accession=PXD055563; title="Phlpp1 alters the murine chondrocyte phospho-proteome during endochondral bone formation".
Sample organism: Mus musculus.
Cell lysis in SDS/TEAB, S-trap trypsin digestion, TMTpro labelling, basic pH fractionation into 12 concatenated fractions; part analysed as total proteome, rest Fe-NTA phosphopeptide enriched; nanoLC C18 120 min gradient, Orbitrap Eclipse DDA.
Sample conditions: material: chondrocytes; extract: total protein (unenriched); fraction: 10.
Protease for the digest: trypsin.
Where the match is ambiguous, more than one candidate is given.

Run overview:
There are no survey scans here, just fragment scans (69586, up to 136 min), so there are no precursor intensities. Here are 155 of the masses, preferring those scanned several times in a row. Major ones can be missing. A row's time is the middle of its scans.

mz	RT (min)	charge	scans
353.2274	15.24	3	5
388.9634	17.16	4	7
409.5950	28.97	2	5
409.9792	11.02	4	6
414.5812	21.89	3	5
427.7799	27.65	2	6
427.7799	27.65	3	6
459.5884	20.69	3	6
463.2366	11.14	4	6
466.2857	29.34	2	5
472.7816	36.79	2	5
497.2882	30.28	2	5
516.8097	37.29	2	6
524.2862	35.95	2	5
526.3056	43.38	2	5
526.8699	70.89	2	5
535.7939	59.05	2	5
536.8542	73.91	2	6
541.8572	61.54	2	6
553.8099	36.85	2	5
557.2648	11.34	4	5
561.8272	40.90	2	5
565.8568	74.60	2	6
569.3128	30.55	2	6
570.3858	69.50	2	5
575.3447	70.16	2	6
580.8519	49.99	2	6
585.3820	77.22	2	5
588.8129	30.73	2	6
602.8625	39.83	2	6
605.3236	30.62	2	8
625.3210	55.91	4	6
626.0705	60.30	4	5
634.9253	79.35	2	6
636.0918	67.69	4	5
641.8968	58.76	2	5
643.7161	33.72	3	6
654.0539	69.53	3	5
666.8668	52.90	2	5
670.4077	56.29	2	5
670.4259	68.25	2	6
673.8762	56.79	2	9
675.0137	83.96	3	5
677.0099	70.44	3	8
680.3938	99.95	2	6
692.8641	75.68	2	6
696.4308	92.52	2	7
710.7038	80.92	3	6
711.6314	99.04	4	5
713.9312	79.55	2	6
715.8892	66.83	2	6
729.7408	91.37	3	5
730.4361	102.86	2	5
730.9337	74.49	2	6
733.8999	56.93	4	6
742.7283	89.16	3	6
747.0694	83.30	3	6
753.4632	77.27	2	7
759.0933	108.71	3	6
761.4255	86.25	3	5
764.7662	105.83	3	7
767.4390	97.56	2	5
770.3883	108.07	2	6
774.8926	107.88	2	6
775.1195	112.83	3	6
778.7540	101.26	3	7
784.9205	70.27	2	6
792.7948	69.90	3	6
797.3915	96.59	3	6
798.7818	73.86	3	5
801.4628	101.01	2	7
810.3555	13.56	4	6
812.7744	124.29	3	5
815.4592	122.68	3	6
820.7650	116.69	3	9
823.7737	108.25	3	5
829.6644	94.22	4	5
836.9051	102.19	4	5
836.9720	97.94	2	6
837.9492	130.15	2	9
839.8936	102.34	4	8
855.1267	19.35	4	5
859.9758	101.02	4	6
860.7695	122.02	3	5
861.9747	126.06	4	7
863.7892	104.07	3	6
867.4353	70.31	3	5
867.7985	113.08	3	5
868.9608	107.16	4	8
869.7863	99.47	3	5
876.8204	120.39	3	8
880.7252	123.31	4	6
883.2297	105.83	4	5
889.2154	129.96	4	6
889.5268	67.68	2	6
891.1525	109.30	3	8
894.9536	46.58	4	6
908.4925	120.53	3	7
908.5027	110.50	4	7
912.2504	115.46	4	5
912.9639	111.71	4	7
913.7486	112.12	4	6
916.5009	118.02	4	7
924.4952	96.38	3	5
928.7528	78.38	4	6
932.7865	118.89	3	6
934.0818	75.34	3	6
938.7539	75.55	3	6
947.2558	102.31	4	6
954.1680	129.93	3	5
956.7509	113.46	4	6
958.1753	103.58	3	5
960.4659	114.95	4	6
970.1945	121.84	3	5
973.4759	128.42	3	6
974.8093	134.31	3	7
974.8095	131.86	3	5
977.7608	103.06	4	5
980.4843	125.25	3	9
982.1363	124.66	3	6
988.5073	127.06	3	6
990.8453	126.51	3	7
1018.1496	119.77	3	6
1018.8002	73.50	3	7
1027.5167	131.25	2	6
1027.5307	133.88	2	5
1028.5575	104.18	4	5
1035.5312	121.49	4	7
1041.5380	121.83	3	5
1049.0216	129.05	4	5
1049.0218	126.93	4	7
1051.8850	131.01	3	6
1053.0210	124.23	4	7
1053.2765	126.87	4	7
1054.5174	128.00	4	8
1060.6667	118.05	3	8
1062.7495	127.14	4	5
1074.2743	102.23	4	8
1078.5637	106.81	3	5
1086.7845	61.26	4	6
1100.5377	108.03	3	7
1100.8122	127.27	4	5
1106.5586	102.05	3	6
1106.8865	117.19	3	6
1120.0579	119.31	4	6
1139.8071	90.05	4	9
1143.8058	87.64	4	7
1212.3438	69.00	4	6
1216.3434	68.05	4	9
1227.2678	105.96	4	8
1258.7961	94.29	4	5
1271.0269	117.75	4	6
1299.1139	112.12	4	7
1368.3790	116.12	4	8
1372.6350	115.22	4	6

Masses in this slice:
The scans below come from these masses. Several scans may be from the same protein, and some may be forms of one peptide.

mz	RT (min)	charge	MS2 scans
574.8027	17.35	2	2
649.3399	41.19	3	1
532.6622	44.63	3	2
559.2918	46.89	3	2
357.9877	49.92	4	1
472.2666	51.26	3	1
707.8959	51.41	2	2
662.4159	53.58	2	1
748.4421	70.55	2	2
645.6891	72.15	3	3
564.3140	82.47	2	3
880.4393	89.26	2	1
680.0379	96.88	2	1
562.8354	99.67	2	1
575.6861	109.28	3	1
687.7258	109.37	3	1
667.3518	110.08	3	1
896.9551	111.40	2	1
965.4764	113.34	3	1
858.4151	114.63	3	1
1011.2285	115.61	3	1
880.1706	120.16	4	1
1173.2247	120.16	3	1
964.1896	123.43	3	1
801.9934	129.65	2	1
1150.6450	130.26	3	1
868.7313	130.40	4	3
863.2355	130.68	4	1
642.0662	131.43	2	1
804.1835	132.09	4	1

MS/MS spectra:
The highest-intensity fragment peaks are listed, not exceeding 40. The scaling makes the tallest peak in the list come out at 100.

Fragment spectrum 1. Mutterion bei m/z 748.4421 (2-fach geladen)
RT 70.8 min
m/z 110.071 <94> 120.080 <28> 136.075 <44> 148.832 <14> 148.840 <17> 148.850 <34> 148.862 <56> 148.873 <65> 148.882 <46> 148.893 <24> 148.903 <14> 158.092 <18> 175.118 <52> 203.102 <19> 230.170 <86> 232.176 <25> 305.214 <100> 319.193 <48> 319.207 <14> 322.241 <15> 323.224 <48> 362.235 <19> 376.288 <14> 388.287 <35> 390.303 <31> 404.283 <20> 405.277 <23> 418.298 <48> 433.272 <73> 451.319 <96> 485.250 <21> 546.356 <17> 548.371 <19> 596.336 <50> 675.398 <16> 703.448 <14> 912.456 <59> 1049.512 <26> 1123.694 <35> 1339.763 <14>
Peak identities: none made
Likeliest peptide: no peptide assigned

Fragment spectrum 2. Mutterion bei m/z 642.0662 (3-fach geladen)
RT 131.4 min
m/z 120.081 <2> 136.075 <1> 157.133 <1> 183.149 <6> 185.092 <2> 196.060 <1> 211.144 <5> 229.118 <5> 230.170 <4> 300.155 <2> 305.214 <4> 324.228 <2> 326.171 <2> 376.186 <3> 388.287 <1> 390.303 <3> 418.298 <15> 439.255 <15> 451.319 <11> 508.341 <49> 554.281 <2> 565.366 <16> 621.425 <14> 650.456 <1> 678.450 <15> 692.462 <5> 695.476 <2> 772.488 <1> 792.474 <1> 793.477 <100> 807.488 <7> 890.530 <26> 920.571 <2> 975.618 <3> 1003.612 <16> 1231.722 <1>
Peak identities:
immonium F: 120.08
internal PL-28: 183.15
internal PL: 211.14
internal LD: 229.12
internal LDA: 300.16
cleaved tag: 305.21
internal PLL: 324.23
internal LDP: 326.17
internal FLD: 376.19
a(1): 390.30
b(1): 418.30
internal LDPL: 439.26
y(1): 451.32
y(2): 508.34
b(2): 565.37
y(3): 621.43
a(3): 650.46
b(3): 678.45
y(4): 692.46
b(4): 793.48
y(5): 807.49
b(5): 890.53
y(6): 920.57
a(6): 975.62
b(6): 1003.61
b(8): 1231.72
Likeliest peptide: (tmtpro)-IFLDPLLDALGK(tmtpro) isolated at M+1 (confidence 0.99)

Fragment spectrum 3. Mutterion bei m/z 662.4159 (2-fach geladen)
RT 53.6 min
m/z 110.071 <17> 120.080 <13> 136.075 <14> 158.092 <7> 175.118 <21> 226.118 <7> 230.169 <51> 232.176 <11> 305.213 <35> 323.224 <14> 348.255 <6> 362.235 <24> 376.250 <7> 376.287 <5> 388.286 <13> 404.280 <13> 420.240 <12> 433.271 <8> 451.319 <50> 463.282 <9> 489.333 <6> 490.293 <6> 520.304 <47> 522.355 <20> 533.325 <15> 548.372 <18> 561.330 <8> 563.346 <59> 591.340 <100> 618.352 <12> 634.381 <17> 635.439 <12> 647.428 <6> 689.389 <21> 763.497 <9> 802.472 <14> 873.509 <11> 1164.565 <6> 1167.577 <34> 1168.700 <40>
Peak identities:
cleaved tag: 305.21
b(1): 362.24
b(2): 433.27
y(1): 451.32
b(3): 490.29
y(2): 522.36
b(4): 561.33
b(5): 618.35
y(3): 635.44
b(6): 689.39
y(5): 763.50
b(7): 802.47
b(8): 873.51
Likeliest peptide: (tmtpro)-GAGAGALAK(tmtpro) (confidence 0.99)

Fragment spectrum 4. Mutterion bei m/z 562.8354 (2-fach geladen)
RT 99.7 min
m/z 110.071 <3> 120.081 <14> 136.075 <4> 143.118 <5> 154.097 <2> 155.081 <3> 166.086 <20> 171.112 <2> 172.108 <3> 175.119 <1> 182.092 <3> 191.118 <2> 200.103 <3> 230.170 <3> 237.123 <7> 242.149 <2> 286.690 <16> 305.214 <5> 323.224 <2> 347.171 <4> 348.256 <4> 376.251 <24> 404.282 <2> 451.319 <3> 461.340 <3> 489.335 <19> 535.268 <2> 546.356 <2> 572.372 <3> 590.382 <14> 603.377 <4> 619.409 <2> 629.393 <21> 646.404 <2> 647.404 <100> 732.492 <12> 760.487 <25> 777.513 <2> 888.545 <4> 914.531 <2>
Peak identities:
immonium F: 120.08
internal GI-28: 143.12
y(1): 166.09
internal GI: 171.11
internal QA-28: 172.11
internal QA: 200.10
y(2): 237.12
internal IQ: 242.15
cleaved tag: 305.21
y(3)-18: 347.17
a(1): 348.26
b(1): 376.25
a(2): 461.34
b(2): 489.34
b(3)-18: 572.37
b(3): 590.38
a(4): 619.41
b(4)-18: 629.39
b(4): 647.40
a(5): 732.49
b(5): 760.49
b(6): 888.55
Likeliest peptide: (tmtpro)-AITGIQAF (confidence 0.99)

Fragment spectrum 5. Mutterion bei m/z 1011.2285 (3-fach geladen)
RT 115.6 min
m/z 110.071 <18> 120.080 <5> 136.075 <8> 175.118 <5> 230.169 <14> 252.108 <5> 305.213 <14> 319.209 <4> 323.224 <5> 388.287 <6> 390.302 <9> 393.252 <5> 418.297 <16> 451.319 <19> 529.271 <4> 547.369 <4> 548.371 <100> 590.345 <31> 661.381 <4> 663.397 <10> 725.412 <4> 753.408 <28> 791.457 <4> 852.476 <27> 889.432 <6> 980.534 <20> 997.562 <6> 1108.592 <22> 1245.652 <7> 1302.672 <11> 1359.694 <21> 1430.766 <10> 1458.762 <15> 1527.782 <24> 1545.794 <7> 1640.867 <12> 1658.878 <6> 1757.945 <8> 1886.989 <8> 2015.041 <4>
Peak identities:
immonium H: 110.07
immonium Y: 136.08
internal HGG: 252.11
cleaved tag: 305.21
a(1): 390.30
b(1): 418.30
y(1): 451.32
y(2): 548.37
b(3): 590.35
y(3): 663.40
a(4): 725.41
b(4): 753.41
y(4): 791.46
b(5): 852.48
b(6): 980.53
b(7): 1108.59
b(8): 1245.65
b(9): 1302.67
b(10): 1359.69
a(11): 1430.77
b(11): 1458.76
b(12)-18: 1527.78
b(12): 1545.79
b(13)-18: 1640.87
b(13): 1658.88
b(14): 1757.95
b(15): 1886.99
b(16): 2015.04
Likeliest peptide: (tmtpro)-IGDYVQQHGGVSLVEQLLQDPK(tmtpro) (confidence 0.99)

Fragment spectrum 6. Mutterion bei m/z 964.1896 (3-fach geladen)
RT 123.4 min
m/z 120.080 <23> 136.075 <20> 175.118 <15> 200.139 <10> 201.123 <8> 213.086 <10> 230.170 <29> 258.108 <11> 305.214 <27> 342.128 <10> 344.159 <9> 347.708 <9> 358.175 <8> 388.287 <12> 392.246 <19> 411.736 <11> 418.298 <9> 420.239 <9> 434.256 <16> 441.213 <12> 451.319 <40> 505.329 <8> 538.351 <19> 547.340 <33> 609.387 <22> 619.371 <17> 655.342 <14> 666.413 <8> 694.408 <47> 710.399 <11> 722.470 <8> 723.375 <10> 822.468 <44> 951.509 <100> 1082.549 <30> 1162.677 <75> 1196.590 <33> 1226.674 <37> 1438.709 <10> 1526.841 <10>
Peak identities:
immonium F: 120.08
immonium Y: 136.08
internal QE: 258.11
cleaved tag: 305.21
internal PPY: 358.18
b(1): 434.26
y(1): 451.32
y(2): 538.35
b(2): 547.34
y(3): 609.39
a(3): 666.41
b(3): 694.41
y(4): 722.47
b(4): 822.47
b(5): 951.51
b(6): 1082.55
y(8)-64: 1162.68
b(7): 1196.59
y(8): 1226.67
b(9): 1438.71
Likeliest peptide: (tmtpro)-ELFQEMNIELIPPYM(ox)IASK(tmtpro) (confidence 0.99)

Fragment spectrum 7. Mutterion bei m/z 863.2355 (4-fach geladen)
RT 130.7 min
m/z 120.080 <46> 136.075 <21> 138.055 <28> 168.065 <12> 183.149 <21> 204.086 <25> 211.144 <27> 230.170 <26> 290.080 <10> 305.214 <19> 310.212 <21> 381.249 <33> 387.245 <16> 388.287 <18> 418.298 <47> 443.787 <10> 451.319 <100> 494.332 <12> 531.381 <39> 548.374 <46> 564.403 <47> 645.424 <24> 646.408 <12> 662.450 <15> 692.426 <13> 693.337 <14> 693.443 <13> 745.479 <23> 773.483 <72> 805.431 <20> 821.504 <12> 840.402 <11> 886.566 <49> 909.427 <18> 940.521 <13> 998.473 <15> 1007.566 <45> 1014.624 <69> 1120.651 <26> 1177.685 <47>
Peak identities:
immonium Y: 136.08
internal IP-28: 183.15
internal IP: 211.14
internal C(cam)E: 290.08
cleaved tag: 305.21
internal PLV: 310.21
internal GIPL: 381.25
b(1): 418.30
y(1): 451.32
internal PLVAI: 494.33
b(2): 531.38
y(2): 564.40
b(3): 645.42
y(3): 693.44
b(4): 773.48
y(4): 821.50
b(5): 886.57
y(6): 1007.57
b(6): 1014.62
y(7): 1120.65
b(7): 1177.69
Likeliest peptide: (tmtpro)-LLNQLQYC(cam)EEAGIPLVAIIGEQELK(tmtpro) (confidence 0.99)

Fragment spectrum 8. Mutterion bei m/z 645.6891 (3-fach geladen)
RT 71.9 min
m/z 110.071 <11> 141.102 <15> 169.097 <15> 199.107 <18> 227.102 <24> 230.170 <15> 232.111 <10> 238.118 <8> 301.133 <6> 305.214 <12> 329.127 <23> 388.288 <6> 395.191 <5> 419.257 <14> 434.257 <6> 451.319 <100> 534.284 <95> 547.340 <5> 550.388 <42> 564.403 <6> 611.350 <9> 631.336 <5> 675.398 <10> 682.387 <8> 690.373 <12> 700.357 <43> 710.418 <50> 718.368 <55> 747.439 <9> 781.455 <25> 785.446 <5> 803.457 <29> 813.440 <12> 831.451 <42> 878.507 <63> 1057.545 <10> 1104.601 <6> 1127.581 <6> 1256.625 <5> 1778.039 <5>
Peak identities:
internal PA-28: 141.10
internal PA: 169.10
internal PE-28: 199.11
internal PE: 227.10
cleaved tag: 305.21
internal PAC(cam): 329.13
internal PEPA: 395.19
b(1): 419.26
y(1): 451.32
b(2): 534.28
y(2): 550.39
b(3): 631.34
a(4): 690.37
b(4)-18: 700.36
y(3): 710.42
b(4): 718.37
y(4): 781.46
a(5): 803.46
b(5)-18: 813.44
b(5): 831.45
y(5): 878.51
b(7): 1057.55
y(7): 1104.60
Likeliest peptide: (tmtpro)-NDPSLPEPAC(cam)VK(tmtpro) (confidence 0.99)

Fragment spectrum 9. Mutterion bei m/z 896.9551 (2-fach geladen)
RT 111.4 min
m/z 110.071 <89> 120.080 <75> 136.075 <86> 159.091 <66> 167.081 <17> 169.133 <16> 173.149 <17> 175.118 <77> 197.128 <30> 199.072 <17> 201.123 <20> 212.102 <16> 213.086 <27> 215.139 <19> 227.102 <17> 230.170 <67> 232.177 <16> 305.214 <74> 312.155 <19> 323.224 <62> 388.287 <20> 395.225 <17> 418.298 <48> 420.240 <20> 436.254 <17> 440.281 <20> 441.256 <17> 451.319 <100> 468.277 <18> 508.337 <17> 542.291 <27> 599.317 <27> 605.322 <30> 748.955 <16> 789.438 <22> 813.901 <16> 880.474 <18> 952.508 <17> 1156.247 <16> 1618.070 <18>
Peak identities: none made
Likeliest peptide: unassigned

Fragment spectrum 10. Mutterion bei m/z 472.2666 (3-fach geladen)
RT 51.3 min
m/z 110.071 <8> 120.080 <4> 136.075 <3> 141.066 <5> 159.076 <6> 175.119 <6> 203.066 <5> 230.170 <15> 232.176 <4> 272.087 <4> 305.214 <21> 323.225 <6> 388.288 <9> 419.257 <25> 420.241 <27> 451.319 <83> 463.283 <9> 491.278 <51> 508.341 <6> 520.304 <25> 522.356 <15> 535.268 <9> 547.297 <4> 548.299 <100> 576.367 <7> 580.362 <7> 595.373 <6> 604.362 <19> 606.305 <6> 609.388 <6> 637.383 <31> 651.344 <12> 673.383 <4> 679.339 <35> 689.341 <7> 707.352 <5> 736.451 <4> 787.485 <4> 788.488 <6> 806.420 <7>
Peak identities:
cleaved tag: 305.21
b(1): 419.26
y(1): 451.32
a(2): 520.30
b(2): 548.30
y(2): 580.36
y(3): 637.38
a(3): 651.34
b(3): 679.34
y(4): 736.45
Likeliest peptide: (tmtpro)-NEMVGEK(tmtpro) (confidence 0.99)

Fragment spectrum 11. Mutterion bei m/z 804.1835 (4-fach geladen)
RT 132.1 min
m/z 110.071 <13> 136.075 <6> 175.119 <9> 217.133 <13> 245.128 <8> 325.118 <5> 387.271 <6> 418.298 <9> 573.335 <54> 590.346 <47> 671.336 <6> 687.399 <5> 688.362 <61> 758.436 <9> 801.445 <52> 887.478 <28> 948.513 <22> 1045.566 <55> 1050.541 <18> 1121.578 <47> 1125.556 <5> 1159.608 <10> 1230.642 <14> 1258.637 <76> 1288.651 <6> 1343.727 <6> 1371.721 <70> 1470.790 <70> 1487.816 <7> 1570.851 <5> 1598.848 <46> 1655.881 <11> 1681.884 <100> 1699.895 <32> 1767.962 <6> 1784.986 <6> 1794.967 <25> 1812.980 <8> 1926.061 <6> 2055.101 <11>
Peak identities:
immonium H: 110.07
immonium Y: 136.08
y(1): 175.12
internal PF-28: 217.13
internal PF: 245.13
y(3): 387.27
b(1): 418.30
y(5): 573.34
b(3): 590.35
y(6)-17: 671.34
b(4): 687.40
y(6): 688.36
b(5): 758.44
y(7): 801.45
b(6): 887.48
y(8): 948.51
y(9): 1045.57
b(7): 1050.54
b(8): 1121.58
y(10): 1159.61
a(9): 1230.64
b(9): 1258.64
y(11): 1288.65
a(10): 1343.73
b(10): 1371.72
b(11): 1470.79
a(12): 1570.85
b(12): 1598.85
b(13)-18: 1681.88
b(13): 1699.90
a(14): 1784.99
b(14)-18: 1794.97
b(14): 1812.98
b(15): 1926.06
b(16): 2055.10
Likeliest peptide: (tmtpro)-LGDPAEYAHLVQTIIENPFLN(deam)GEVIR (confidence 0.99)

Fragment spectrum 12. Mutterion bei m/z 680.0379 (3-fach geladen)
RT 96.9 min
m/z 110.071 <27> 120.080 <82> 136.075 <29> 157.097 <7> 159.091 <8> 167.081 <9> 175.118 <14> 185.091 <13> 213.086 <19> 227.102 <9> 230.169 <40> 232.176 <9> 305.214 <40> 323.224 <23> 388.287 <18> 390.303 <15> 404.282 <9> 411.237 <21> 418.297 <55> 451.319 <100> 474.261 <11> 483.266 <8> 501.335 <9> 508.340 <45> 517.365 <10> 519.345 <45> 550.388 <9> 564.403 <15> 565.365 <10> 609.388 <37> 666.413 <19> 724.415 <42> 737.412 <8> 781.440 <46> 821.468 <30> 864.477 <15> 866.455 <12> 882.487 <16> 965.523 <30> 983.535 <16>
Peak identities:
immonium F: 120.08
internal SP-28: 157.10
internal SP-18: 167.08
internal SP: 185.09
internal PN(deam): 213.09
cleaved tag: 305.21
a(1): 390.30
y(5)(2+): 411.24
b(1): 418.30
y(1): 451.32
b(2)-18: 501.34
y(2): 508.34
b(2): 519.35
y(3): 609.39
b(3): 666.41
y(4): 724.42
b(4): 781.44
y(5): 821.47
b(5)-18: 864.48
b(5): 882.49
b(6)-18: 965.52
b(6): 983.54
Likeliest peptide: (tmtpro)-LTFDTTFSPN(deam)TGK(tmtpro) (confidence 0.99)

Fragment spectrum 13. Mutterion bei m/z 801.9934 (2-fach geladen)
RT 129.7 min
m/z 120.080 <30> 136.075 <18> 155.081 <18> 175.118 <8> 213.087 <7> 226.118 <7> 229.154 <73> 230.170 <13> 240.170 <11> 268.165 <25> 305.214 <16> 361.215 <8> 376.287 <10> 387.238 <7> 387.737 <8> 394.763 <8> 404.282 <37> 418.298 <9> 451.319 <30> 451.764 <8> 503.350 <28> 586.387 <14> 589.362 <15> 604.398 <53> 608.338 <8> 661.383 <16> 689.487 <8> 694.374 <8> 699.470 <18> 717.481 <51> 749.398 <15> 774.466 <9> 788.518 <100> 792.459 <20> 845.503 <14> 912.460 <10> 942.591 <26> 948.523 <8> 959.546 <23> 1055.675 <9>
Peak identities:
immonium F: 120.08
internal PG: 155.08
internal APG: 226.12
y(2): 229.15
internal PGL: 268.17
cleaved tag: 305.21
a(1): 376.29
b(1): 404.28
b(2): 503.35
b(3)-18: 586.39
b(3): 604.40
a(4): 689.49
b(4)-18: 699.47
b(4): 717.48
b(5): 788.52
b(7): 942.59
b(8): 1055.68
Likeliest peptide: (tmtpro)-VVTIAPGLFATPL (confidence 0.99)

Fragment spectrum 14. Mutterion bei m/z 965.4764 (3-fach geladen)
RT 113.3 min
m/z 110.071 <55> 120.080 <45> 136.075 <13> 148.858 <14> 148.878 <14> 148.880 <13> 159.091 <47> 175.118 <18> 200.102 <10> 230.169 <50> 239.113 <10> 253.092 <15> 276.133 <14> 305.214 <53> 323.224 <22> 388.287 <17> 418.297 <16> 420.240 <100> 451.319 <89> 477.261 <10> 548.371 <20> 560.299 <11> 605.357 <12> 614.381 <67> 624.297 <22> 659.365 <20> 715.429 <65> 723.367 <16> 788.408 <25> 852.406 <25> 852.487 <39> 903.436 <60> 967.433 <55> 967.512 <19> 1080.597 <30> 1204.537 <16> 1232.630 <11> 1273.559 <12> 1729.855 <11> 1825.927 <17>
Peak identities:
immonium H: 110.07
immonium F: 120.08
immonium Y: 136.08
immonium W: 159.09
internal QA: 200.10
internal HT: 239.11
internal DH: 253.09
internal FQ: 276.13
cleaved tag: 305.21
b(1): 420.24
y(1): 451.32
b(2): 477.26
b(3)-64: 560.30
y(2): 614.38
b(3): 624.30
b(4)-64: 659.37
y(3): 715.43
b(4): 723.37
b(5)-64: 788.41
b(5): 852.41
y(4): 852.49
b(6)-64: 903.44
b(6): 967.43
y(5): 967.51
y(6): 1080.60
b(8)-64: 1204.54
Likeliest peptide: (tmtpro)-N(deam)GM(ox)VEDWDSFQAILDHTYK(tmtpro) (confidence 0.99)

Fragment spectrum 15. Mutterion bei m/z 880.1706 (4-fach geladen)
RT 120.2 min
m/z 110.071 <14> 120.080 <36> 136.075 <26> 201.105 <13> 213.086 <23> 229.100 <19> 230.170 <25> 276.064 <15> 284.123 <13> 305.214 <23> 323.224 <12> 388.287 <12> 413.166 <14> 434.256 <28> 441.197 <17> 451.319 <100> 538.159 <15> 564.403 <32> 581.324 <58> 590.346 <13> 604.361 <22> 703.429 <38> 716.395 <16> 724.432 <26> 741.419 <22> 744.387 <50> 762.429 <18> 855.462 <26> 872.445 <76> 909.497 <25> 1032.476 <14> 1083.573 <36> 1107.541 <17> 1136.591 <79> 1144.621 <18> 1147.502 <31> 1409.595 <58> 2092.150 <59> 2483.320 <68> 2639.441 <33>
Peak identities:
immonium F: 120.08
immonium Y: 136.08
internal PM-28: 201.11
internal DP: 213.09
internal PM: 229.10
internal C(cam)D: 276.06
internal PDA: 284.12
cleaved tag: 305.21
internal PDAE: 413.17
b(1): 434.26
y(1): 451.32
internal C(cam)DFD: 538.16
y(2): 564.40
b(2): 581.32
a(3): 716.40
y(3): 724.43
b(3): 744.39
b(4): 872.45
b(5): 1032.48
y(7): 1136.59
b(6): 1147.50
b(8): 1409.60
Likeliest peptide: (tmtpro)-EFYQC(cam)DFDIAGQFDPMIPDAEC(cam)LK(tmtpro) (confidence 0.90)

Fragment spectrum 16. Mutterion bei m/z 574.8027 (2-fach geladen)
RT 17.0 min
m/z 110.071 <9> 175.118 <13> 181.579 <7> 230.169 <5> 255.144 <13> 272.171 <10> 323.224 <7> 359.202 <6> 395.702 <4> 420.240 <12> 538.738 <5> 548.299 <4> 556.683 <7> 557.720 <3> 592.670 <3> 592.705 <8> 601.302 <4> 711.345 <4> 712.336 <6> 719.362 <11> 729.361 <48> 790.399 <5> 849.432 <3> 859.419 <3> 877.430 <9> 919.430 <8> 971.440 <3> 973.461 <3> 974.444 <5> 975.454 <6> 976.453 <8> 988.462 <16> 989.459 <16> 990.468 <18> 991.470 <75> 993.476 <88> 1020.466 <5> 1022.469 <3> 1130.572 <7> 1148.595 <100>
Peak identities:
y(1): 175.12
y(2)-17: 255.14
y(2): 272.17
y(3): 359.20
b(1): 420.24
b(2): 548.30
y(6): 601.30
y(7)-18: 711.35
y(7)-17: 712.34
b(4): 719.36
y(7): 729.36
b(5): 790.40
a(6): 849.43
b(6)-18: 859.42
b(6): 877.43
precursor: 1148.60
Likeliest peptide: (tmtpro)-DQGNASPR (confidence 0.99)

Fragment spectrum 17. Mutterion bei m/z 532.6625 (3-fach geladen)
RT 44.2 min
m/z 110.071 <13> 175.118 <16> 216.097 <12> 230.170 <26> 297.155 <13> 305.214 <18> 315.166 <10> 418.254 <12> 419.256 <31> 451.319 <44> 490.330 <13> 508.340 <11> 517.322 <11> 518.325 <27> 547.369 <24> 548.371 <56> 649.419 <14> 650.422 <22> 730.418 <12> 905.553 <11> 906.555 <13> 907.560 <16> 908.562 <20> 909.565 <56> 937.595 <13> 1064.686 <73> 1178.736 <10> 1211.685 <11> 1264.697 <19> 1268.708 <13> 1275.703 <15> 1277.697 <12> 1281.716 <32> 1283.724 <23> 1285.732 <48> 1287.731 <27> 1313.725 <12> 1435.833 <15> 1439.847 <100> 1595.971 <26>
Peak identities:
y(1): 175.12
cleaved tag: 305.21
b(4)-17(2+): 517.32
y(7): 730.42
b(3): 937.60
b(5): 1178.74
precursor: 1595.97
Likeliest peptide: (tmtpro)-K(tmtpro)EAIQATAR (confidence 0.80) or (tmtpro)-K(tmtpro)EAAVNSLR (confidence 0.10)
More than one peptide fits the precursor and some of the fragments.

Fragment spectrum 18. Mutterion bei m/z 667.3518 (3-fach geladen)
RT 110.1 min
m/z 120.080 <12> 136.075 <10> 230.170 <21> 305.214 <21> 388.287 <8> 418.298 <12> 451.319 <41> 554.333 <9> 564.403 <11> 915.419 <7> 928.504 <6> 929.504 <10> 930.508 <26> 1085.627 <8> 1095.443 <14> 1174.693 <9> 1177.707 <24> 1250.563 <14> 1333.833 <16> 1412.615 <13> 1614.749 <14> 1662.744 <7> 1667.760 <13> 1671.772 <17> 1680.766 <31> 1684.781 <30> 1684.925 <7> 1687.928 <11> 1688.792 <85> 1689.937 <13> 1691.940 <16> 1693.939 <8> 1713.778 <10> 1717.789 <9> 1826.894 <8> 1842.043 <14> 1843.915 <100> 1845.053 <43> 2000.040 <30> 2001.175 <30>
Peak identities:
immonium Y: 136.08
cleaved tag: 305.21
y(1): 451.32
y(2): 564.40
b(5): 915.42
y(6): 1085.63
b(8): 1250.56
precursor: 2000.04
Likeliest peptide: (tmtpro)-MNYSDAIEWLK(tmtpro) plus a sodium ion in place of a proton (+21.982 Da), site not determined (confidence 0.40) or other (confidence 0.60)

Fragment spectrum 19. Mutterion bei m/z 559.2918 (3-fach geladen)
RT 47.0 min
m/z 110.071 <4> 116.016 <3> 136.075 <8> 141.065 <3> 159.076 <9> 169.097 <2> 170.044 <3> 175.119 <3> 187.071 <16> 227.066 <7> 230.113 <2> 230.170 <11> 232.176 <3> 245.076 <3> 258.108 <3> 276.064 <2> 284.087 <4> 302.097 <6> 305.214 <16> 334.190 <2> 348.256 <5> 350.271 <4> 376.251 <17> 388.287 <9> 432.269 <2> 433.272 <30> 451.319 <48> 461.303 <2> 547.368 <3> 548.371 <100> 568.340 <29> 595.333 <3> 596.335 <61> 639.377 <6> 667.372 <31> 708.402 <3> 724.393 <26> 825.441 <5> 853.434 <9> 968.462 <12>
Peak identities:
immonium Y: 136.08
internal GE-28: 159.08
internal GE: 187.07
internal ED-18: 227.07
internal ED: 245.08
internal AGE: 258.11
internal DC(cam): 276.06
internal GED-18: 284.09
internal GED: 302.10
cleaved tag: 305.21
a(1): 348.26
b(1): 376.25
b(2): 433.27
y(1): 451.32
y(2): 548.37
a(3): 568.34
b(3): 596.34
a(4): 639.38
b(4): 667.37
y(3): 708.40
b(5): 724.39
a(6): 825.44
b(6): 853.43
b(7): 968.46
Likeliest peptide: (tmtpro)-AGYAGEDC(cam)PK(tmtpro) (confidence 0.99)

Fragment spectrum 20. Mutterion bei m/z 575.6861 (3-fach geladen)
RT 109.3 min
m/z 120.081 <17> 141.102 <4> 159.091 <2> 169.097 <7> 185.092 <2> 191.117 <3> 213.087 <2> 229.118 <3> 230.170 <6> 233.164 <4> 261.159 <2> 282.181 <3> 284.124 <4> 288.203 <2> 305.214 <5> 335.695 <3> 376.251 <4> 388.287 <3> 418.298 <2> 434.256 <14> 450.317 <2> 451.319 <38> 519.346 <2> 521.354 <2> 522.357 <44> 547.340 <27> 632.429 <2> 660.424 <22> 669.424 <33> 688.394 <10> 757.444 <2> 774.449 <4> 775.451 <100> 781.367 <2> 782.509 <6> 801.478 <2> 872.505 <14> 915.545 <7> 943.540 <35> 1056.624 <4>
Peak identities:
immonium F: 120.08
internal PA-28: 141.10
internal PA: 169.10
internal DP-28: 185.09
internal DP: 213.09
internal ID: 229.12
internal LF-28: 233.16
internal LF: 261.16
internal PAL: 282.18
internal DPA: 284.12
cleaved tag: 305.21
b(1): 434.26
y(1): 451.32
a(2): 519.35
y(2): 522.36
b(2): 547.34
a(3): 632.43
b(3): 660.42
y(3): 669.42
b(4)-18: 757.44
b(4): 775.45
y(4): 782.51
b(5): 872.51
a(6): 915.55
b(6): 943.54
b(7): 1056.62
Likeliest peptide: (tmtpro)-ELIDPALFAK(tmtpro) (confidence 0.99)

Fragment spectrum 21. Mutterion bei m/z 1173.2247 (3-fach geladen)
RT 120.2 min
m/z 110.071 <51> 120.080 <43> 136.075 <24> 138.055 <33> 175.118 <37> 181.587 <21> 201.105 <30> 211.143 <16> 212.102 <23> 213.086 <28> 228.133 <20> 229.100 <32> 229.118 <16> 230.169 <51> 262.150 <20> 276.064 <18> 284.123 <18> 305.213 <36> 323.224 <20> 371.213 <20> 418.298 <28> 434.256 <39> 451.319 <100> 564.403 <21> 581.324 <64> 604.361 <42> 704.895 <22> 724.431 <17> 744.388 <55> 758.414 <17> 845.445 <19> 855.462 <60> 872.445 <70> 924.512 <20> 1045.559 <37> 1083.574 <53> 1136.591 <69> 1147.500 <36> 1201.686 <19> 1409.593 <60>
The same neutral mass as scan 15, in a different charge state and at about the same time. The peaks in common include that scan's b(3), b(4), b(6), b(8), y(1), y(2), y(3) and y(7).
Peak identities:
immonium F: 120.08
immonium Y: 136.08
internal PM-28: 201.11
internal IP: 211.14
internal DP: 213.09
internal PM: 229.10
internal DI: 229.12
internal C(cam)D: 276.06
internal PDA: 284.12
cleaved tag: 305.21
b(1): 434.26
y(1): 451.32
y(2): 564.40
b(2): 581.32
y(3): 724.43
b(3): 744.39
b(4): 872.45
y(5): 924.51
y(7): 1136.59
b(6): 1147.50
b(8): 1409.59
Likeliest peptide: (tmtpro)-EFYQC(cam)DFDIAGQFDPMIPDAEC(cam)LK(tmtpro) (confidence 0.90)

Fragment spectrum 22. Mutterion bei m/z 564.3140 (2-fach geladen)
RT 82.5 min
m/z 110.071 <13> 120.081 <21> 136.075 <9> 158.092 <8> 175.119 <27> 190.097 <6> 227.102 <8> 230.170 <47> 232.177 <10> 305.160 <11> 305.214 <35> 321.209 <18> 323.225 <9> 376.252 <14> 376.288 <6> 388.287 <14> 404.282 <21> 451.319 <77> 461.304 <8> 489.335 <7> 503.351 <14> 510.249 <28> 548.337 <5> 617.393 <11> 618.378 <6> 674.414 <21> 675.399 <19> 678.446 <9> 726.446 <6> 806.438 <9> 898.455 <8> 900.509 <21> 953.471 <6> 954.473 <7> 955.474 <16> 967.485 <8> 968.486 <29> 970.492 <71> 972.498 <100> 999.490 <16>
Peak identities:
immonium F: 120.08
y(1)-17: 158.09
y(1): 175.12
y(2)-17: 305.16
cleaved tag: 305.21
b(1): 376.25
b(2): 489.34
y(4): 510.25
b(3): 618.38
b(4): 675.40
b(5): 806.44
Likeliest peptide: (tmtpro)-ALEGMFR (confidence 0.99)

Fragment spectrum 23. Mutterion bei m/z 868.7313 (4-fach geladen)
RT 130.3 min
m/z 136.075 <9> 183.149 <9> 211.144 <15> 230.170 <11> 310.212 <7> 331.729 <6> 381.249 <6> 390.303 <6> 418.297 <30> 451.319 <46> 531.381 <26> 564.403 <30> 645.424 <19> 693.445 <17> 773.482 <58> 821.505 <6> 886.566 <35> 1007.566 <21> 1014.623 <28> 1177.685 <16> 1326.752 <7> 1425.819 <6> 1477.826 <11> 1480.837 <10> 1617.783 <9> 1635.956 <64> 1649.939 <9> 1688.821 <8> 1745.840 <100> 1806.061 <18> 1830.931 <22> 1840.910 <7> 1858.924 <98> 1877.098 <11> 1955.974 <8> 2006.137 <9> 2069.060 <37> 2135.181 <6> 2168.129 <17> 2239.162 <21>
Relative to scan 7, the neutral mass is about 21.98 Da heavier. Recurring here: scan 7's b(5), b(6), b(7), y(1), y(2), y(3), y(4) and y(6).
Peak identities:
immonium Y: 136.08
internal IP-28: 183.15
internal IP: 211.14
internal PLV: 310.21
internal GIPL: 381.25
a(1): 390.30
b(1): 418.30
y(1): 451.32
b(2): 531.38
y(2): 564.40
b(3): 645.42
y(3): 693.45
b(4): 773.48
y(4): 821.51
b(5): 886.57
y(6): 1007.57
b(6): 1014.62
b(7): 1177.69
b(10): 1617.78
b(11): 1688.82
b(12): 1745.84
a(13): 1830.93
b(13)-18: 1840.91
b(13): 1858.92
b(14): 1955.97
y(16): 2006.14
b(15): 2069.06
y(17): 2135.18
b(16): 2168.13
b(17): 2239.16
Likeliest peptide: (tmtpro)-LLNQLQYC(cam)EEAGIPLVAIIGEQELK(tmtpro) with a sodium ion in place of a proton (+21.982 Da); the site is not settled (confidence 0.90)

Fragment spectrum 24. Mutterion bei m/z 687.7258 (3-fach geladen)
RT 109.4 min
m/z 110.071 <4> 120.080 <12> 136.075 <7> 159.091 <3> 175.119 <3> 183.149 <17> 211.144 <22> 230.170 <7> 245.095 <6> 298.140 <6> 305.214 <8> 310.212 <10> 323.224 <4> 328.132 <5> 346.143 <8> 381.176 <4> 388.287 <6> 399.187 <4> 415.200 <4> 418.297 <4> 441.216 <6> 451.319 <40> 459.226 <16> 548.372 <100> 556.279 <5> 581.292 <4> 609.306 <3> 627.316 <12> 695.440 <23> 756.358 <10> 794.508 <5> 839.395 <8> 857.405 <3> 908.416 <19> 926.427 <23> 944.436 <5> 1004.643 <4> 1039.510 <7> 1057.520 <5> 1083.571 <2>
Peak identities: none made
Likeliest peptide: no peptide assigned

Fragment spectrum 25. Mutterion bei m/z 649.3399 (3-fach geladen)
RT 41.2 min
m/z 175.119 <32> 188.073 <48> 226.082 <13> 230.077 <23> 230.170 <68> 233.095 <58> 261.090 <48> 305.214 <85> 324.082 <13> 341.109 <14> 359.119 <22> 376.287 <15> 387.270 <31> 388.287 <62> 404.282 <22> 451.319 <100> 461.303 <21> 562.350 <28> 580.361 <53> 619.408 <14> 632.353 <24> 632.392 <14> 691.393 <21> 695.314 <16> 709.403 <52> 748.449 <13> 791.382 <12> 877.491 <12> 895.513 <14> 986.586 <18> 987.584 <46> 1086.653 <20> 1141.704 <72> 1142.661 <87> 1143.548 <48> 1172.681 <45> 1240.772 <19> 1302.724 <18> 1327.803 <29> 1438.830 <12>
Peak identities:
a(2): 233.10
b(2): 261.09
cleaved tag: 305.21
internal END-18: 341.11
internal END: 359.12
y(1): 451.32
y(2)-18: 562.35
y(2): 580.36
internal SVK(tmtpro): 619.41
y(3)-18: 691.39
y(3): 709.40
internal ESVK(tmtpro): 748.45
y(4): 1141.70
y(5): 1240.77
y(6): 1327.80
y(7)-18: 1438.83
Likeliest peptide: MENDESVK(tmtpro)EEK(tmtpro) (confidence 0.99)

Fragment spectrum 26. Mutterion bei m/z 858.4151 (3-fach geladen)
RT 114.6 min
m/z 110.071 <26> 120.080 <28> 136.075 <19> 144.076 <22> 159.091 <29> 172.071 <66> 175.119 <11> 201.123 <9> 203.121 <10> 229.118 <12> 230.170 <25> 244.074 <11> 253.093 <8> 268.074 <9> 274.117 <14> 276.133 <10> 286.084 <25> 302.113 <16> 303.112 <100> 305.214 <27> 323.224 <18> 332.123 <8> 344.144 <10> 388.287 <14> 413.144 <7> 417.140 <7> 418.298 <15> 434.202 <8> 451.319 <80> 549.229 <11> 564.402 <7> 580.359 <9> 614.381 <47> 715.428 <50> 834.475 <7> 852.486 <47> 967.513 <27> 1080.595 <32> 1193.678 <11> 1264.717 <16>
Compared with scan 14, this peptide measures about 321.18 Da lighter. The peaks in common include scan 14's y(1), y(2), y(3), y(4), y(5) and y(6). Shifted by that mass: scan 14's b(3) to 303.11.
Peak identities:
immonium H: 110.07
immonium F: 120.08
immonium Y: 136.08
a(2): 144.08
immonium W: 159.09
b(2): 172.07
internal VE-28: 201.12
internal VE: 229.12
internal DH: 253.09
internal DW-28: 274.12
internal FQ: 276.13
b(3)-17: 286.08
internal DW: 302.11
b(3): 303.11
cleaved tag: 305.21
internal VED: 344.14
internal DWD: 417.14
internal SFQA: 434.20
y(1): 451.32
y(2): 614.38
y(3): 715.43
y(4)-18: 834.48
y(4): 852.49
y(5): 967.51
y(6): 1080.60
y(7): 1193.68
y(8): 1264.72
Likeliest peptide: NGMVEDWDSFQAILDHTYK(tmtpro) (confidence 0.99)

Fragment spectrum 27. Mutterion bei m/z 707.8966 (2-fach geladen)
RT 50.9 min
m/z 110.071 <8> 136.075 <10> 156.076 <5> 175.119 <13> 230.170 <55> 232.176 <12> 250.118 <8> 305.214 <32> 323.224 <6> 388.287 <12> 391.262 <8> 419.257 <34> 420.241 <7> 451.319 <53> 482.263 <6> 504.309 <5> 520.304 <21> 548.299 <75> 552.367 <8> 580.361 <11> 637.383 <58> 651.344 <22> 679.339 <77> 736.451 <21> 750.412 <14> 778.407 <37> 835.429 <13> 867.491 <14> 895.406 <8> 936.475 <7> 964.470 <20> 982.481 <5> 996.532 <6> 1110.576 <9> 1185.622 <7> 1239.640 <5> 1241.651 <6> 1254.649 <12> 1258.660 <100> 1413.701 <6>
The same neutral mass as scan 10, at another charge and at about the same time. Recurring here: that scan's b(1), b(2), b(3), y(1), y(2), y(3) and y(4).
Peak identities:
cleaved tag: 305.21
a(1): 391.26
b(1): 419.26
y(1): 451.32
a(2): 520.30
b(2): 548.30
y(2): 580.36
y(3): 637.38
a(3): 651.34
b(3): 679.34
y(4): 736.45
a(4): 750.41
b(4): 778.41
b(5): 835.43
y(5): 867.49
a(6): 936.48
b(6): 964.47
y(6): 996.53
Likeliest peptide: (tmtpro)-NEMVGEK(tmtpro) (confidence 0.99)

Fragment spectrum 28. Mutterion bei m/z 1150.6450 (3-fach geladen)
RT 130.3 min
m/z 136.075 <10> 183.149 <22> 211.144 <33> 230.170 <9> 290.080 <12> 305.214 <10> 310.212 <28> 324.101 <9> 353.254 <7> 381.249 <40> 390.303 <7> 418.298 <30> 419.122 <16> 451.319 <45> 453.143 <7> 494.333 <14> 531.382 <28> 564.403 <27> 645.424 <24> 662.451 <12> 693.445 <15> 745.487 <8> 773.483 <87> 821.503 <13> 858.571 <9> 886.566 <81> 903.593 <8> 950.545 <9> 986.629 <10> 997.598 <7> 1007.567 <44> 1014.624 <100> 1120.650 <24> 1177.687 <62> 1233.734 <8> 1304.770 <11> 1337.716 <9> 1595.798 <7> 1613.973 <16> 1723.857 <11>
The same neutral mass as scan 7, at another charge and at about the same time. Recurring here: scan 7's b(6), b(7), y(1), y(2), y(3), y(4), y(6) and y(7).
Peak identities:
immonium Y: 136.08
internal IP-28: 183.15
internal IP: 211.14
internal C(cam)E: 290.08
cleaved tag: 305.21
internal PLV: 310.21
internal YC(cam): 324.10
internal GIPL: 381.25
a(1): 390.30
b(1): 418.30
internal C(cam)EE: 419.12
y(1): 451.32
internal YC(cam)E: 453.14
internal PLVAI: 494.33
b(2): 531.38
y(2): 564.40
b(3): 645.42
y(3): 693.45
a(4): 745.49
b(4): 773.48
y(4): 821.50
a(5): 858.57
b(5): 886.57
y(5): 950.55
a(6): 986.63
b(6)-17: 997.60
y(6): 1007.57
b(6): 1014.62
y(7): 1120.65
b(7): 1177.69
y(8): 1233.73
y(9): 1304.77
b(8): 1337.72
b(10): 1595.80
y(12): 1613.97
b(12): 1723.86
Likeliest peptide: (tmtpro)-LLNQLQYC(cam)EEAGIPLVAIIGEQELK(tmtpro) (confidence 0.99)

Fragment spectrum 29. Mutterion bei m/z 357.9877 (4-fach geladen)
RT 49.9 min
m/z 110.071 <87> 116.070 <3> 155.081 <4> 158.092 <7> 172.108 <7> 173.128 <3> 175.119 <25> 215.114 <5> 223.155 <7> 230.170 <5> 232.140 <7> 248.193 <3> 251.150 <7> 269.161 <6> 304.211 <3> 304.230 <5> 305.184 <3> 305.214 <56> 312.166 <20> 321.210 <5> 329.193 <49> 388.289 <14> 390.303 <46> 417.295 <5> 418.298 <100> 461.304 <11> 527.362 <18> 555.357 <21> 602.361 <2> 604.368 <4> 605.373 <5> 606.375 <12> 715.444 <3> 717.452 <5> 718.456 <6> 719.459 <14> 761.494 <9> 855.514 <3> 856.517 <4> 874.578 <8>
Peak identities:
immonium H: 110.07
internal PG: 155.08
y(1)-17: 158.09
y(1): 175.12
y(2)-17: 215.11
internal HL-28: 223.16
y(2): 232.14
internal HL: 251.15
cleaved tag: 305.21
y(3)-17: 312.17
y(3): 329.19
a(1): 390.30
b(1): 418.30
a(2): 527.36
b(2): 555.36
y(4): 761.49
y(5): 874.58
Likeliest peptide: (tmtpro)-LHLK(tmtpro)PGR (confidence 0.99)

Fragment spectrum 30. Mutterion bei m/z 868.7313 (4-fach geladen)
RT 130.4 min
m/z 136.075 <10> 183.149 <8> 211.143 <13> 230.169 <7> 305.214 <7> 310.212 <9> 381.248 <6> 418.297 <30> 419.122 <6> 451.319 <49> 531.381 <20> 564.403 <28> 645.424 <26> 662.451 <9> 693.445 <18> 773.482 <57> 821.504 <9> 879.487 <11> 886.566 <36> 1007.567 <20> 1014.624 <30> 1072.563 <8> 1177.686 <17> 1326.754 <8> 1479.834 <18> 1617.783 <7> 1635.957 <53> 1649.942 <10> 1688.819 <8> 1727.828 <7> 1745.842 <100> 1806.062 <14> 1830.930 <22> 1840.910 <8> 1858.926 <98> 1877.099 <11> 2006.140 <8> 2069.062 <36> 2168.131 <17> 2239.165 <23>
Same precursor as scan 23 and at about the same time. A modification may sit on another residue here, which would move the fragments between the two sites. Shared peaks include that scan's b(15), b(16), b(17), y(1), y(2), y(3), y(4) and y(6).
Peak identities:
immonium Y: 136.08
internal IP-28: 183.15
internal IP: 211.14
cleaved tag: 305.21
internal PLV: 310.21
internal GIPL: 381.25
b(1): 418.30
y(1): 451.32
b(2): 531.38
y(2): 564.40
b(3): 645.42
y(3): 693.45
b(4): 773.48
y(4): 821.50
b(5): 886.57
y(6): 1007.57
b(6): 1014.62
b(7): 1177.69
b(10): 1617.78
b(11): 1688.82
b(12)-18: 1727.83
b(12): 1745.84
a(13): 1830.93
b(13)-18: 1840.91
b(13): 1858.93
b(15): 2069.06
b(16): 2168.13
b(17): 2239.17
Likeliest peptide: (tmtpro)-LLNQLQYC(cam)EEAGIPLVAIIGEQELK(tmtpro) + a sodium ion in place of a proton (+21.982 Da) (site open) (confidence 0.90)

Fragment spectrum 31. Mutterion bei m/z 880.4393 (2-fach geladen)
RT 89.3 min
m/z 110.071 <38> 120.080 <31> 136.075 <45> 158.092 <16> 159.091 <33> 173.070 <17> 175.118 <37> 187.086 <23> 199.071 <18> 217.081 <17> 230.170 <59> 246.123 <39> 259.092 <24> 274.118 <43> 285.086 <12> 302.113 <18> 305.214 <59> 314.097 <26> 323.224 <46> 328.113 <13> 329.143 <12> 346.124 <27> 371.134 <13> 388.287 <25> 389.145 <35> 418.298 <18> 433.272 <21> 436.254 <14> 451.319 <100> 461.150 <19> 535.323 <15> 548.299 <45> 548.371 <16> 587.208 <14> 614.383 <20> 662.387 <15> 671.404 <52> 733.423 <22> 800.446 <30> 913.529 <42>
Peak identities:
immonium Y: 136.08
immonium W: 159.09
a(2): 246.12
b(2): 274.12
cleaved tag: 305.21
internal SEE-18: 328.11
internal SEE: 346.12
b(3)-18: 371.13
b(3): 389.15
y(1): 451.32
internal DSEE: 461.15
b(5)-18: 587.21
y(2): 614.38
y(3): 671.40
y(4): 800.45
y(5): 913.53
Likeliest peptide: SWDSEEILEGYK(tmtpro) (confidence 0.99)

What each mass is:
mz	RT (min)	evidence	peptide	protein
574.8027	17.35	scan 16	(tmtpro)-DQGNASPR	Sec24c
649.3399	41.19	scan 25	MENDESVK(tmtpro)EEK(tmtpro)	Myef2
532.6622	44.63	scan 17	(tmtpro)-K(tmtpro)EAIQATAR (uncertain)	Dnpep, if the peptide is right
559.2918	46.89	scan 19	(tmtpro)-AGYAGEDC(cam)PK(tmtpro)	Actl6a (or a close relative)
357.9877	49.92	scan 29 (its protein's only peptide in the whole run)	(tmtpro)-LHLK(tmtpro)PGR	ITIH2 of Bos taurus, a contaminant (rests on one peptide)
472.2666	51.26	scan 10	(tmtpro)-NEMVGEK(tmtpro)	Hars1
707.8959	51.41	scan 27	(tmtpro)-NEMVGEK(tmtpro)	Hars1
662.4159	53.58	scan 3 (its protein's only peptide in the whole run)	(tmtpro)-GAGAGALAK(tmtpro)	Tarbp1 (rests on one peptide)
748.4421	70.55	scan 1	unknown	-
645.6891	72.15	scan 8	(tmtpro)-NDPSLPEPAC(cam)VK(tmtpro)	Nars1
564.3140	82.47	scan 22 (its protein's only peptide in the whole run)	(tmtpro)-ALEGMFR	Gpaa1 (rests on one peptide)
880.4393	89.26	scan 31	SWDSEEILEGYK(tmtpro)	Nars1
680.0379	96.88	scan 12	(tmtpro)-LTFDTTFSPN(deam)TGK(tmtpro)	Vdac2
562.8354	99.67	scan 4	(tmtpro)-AITGIQAF	Gcdh
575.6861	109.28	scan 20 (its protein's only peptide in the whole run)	(tmtpro)-ELIDPALFAK(tmtpro)	Sde2 (rests on one peptide)
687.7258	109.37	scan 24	unknown	-
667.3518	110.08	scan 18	(tmtpro)-MNYSDAIEWLK(tmtpro), carrying a sodium ion in place of a proton (+21.982 Da) at an undetermined site (only a guess)	Nars1, if the peptide is right
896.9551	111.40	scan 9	unknown	-
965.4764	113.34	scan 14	(tmtpro)-N(deam)GM(ox)VEDWDSFQAILDHTYK(tmtpro)	Actl6a
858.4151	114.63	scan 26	NGMVEDWDSFQAILDHTYK(tmtpro)	Actl6a
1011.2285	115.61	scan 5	(tmtpro)-IGDYVQQHGGVSLVEQLLQDPK(tmtpro)	Hars1
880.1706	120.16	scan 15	(tmtpro)-EFYQC(cam)DFDIAGQFDPMIPDAEC(cam)LK(tmtpro)	Hars1
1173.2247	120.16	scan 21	(tmtpro)-EFYQC(cam)DFDIAGQFDPMIPDAEC(cam)LK(tmtpro)	Hars1
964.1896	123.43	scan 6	(tmtpro)-ELFQEMNIELIPPYM(ox)IASK(tmtpro)	Actl6a
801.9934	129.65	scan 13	(tmtpro)-VVTIAPGLFATPL	Hsd17b10
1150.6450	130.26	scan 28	(tmtpro)-LLNQLQYC(cam)EEAGIPLVAIIGEQELK(tmtpro)	Hars1
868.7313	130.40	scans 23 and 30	(tmtpro)-LLNQLQYC(cam)EEAGIPLVAIIGEQELK(tmtpro) and a sodium ion in place of a proton (+21.982 Da), position not fixed by the fragments	Hars1
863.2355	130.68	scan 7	(tmtpro)-LLNQLQYC(cam)EEAGIPLVAIIGEQELK(tmtpro)	Hars1
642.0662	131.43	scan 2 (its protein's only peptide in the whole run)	(tmtpro)-IFLDPLLDALGK(tmtpro) isolated at M+1	Tarbp1 (rests on one peptide)
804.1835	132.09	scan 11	(tmtpro)-LGDPAEYAHLVQTIIENPFLN(deam)GEVIR	Hsd17b10

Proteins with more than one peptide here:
- Scans 2 and 3: 2 peptides of tRNA (guanosine(18)-2'-O)-methyltransferase TARBP1 (Tarbp1, E9Q368). These scans cover residues 47-55 and 623-634 of its 1579 residues.
- Scans 5, 7, 10, 15, 21, 23, 27, 28 and 30: 4 peptides of Histidine--tRNA ligase, cytoplasmic (Hars1, Q61035). These scans cover residues 170-193, 251-257, 267-288 and 448-472 of its 509 residues.
- Scans 6, 14, 19 and 26: 3 peptides of Actin-like protein 6A (Actl6a, Q9Z2N8). These scans cover residues 25-34, 90-108 and 208-226 of its 429 residues. 1 of the peptides could also come from a close relative.
- Scans 8 and 31: 2 peptides of Asparagine--tRNA ligase, cytoplasmic (Nars1, Q8BP47). These scans cover residues 116-127 and 490-501 of its 559 residues. Scan 18 may belong here too.
- Scans 11 and 13: 2 peptides of 3-hydroxyacyl-CoA dehydrogenase type-2 (Hsd17b10, O08756). These scans cover residues 193-205 and 227-252 of its 261 residues.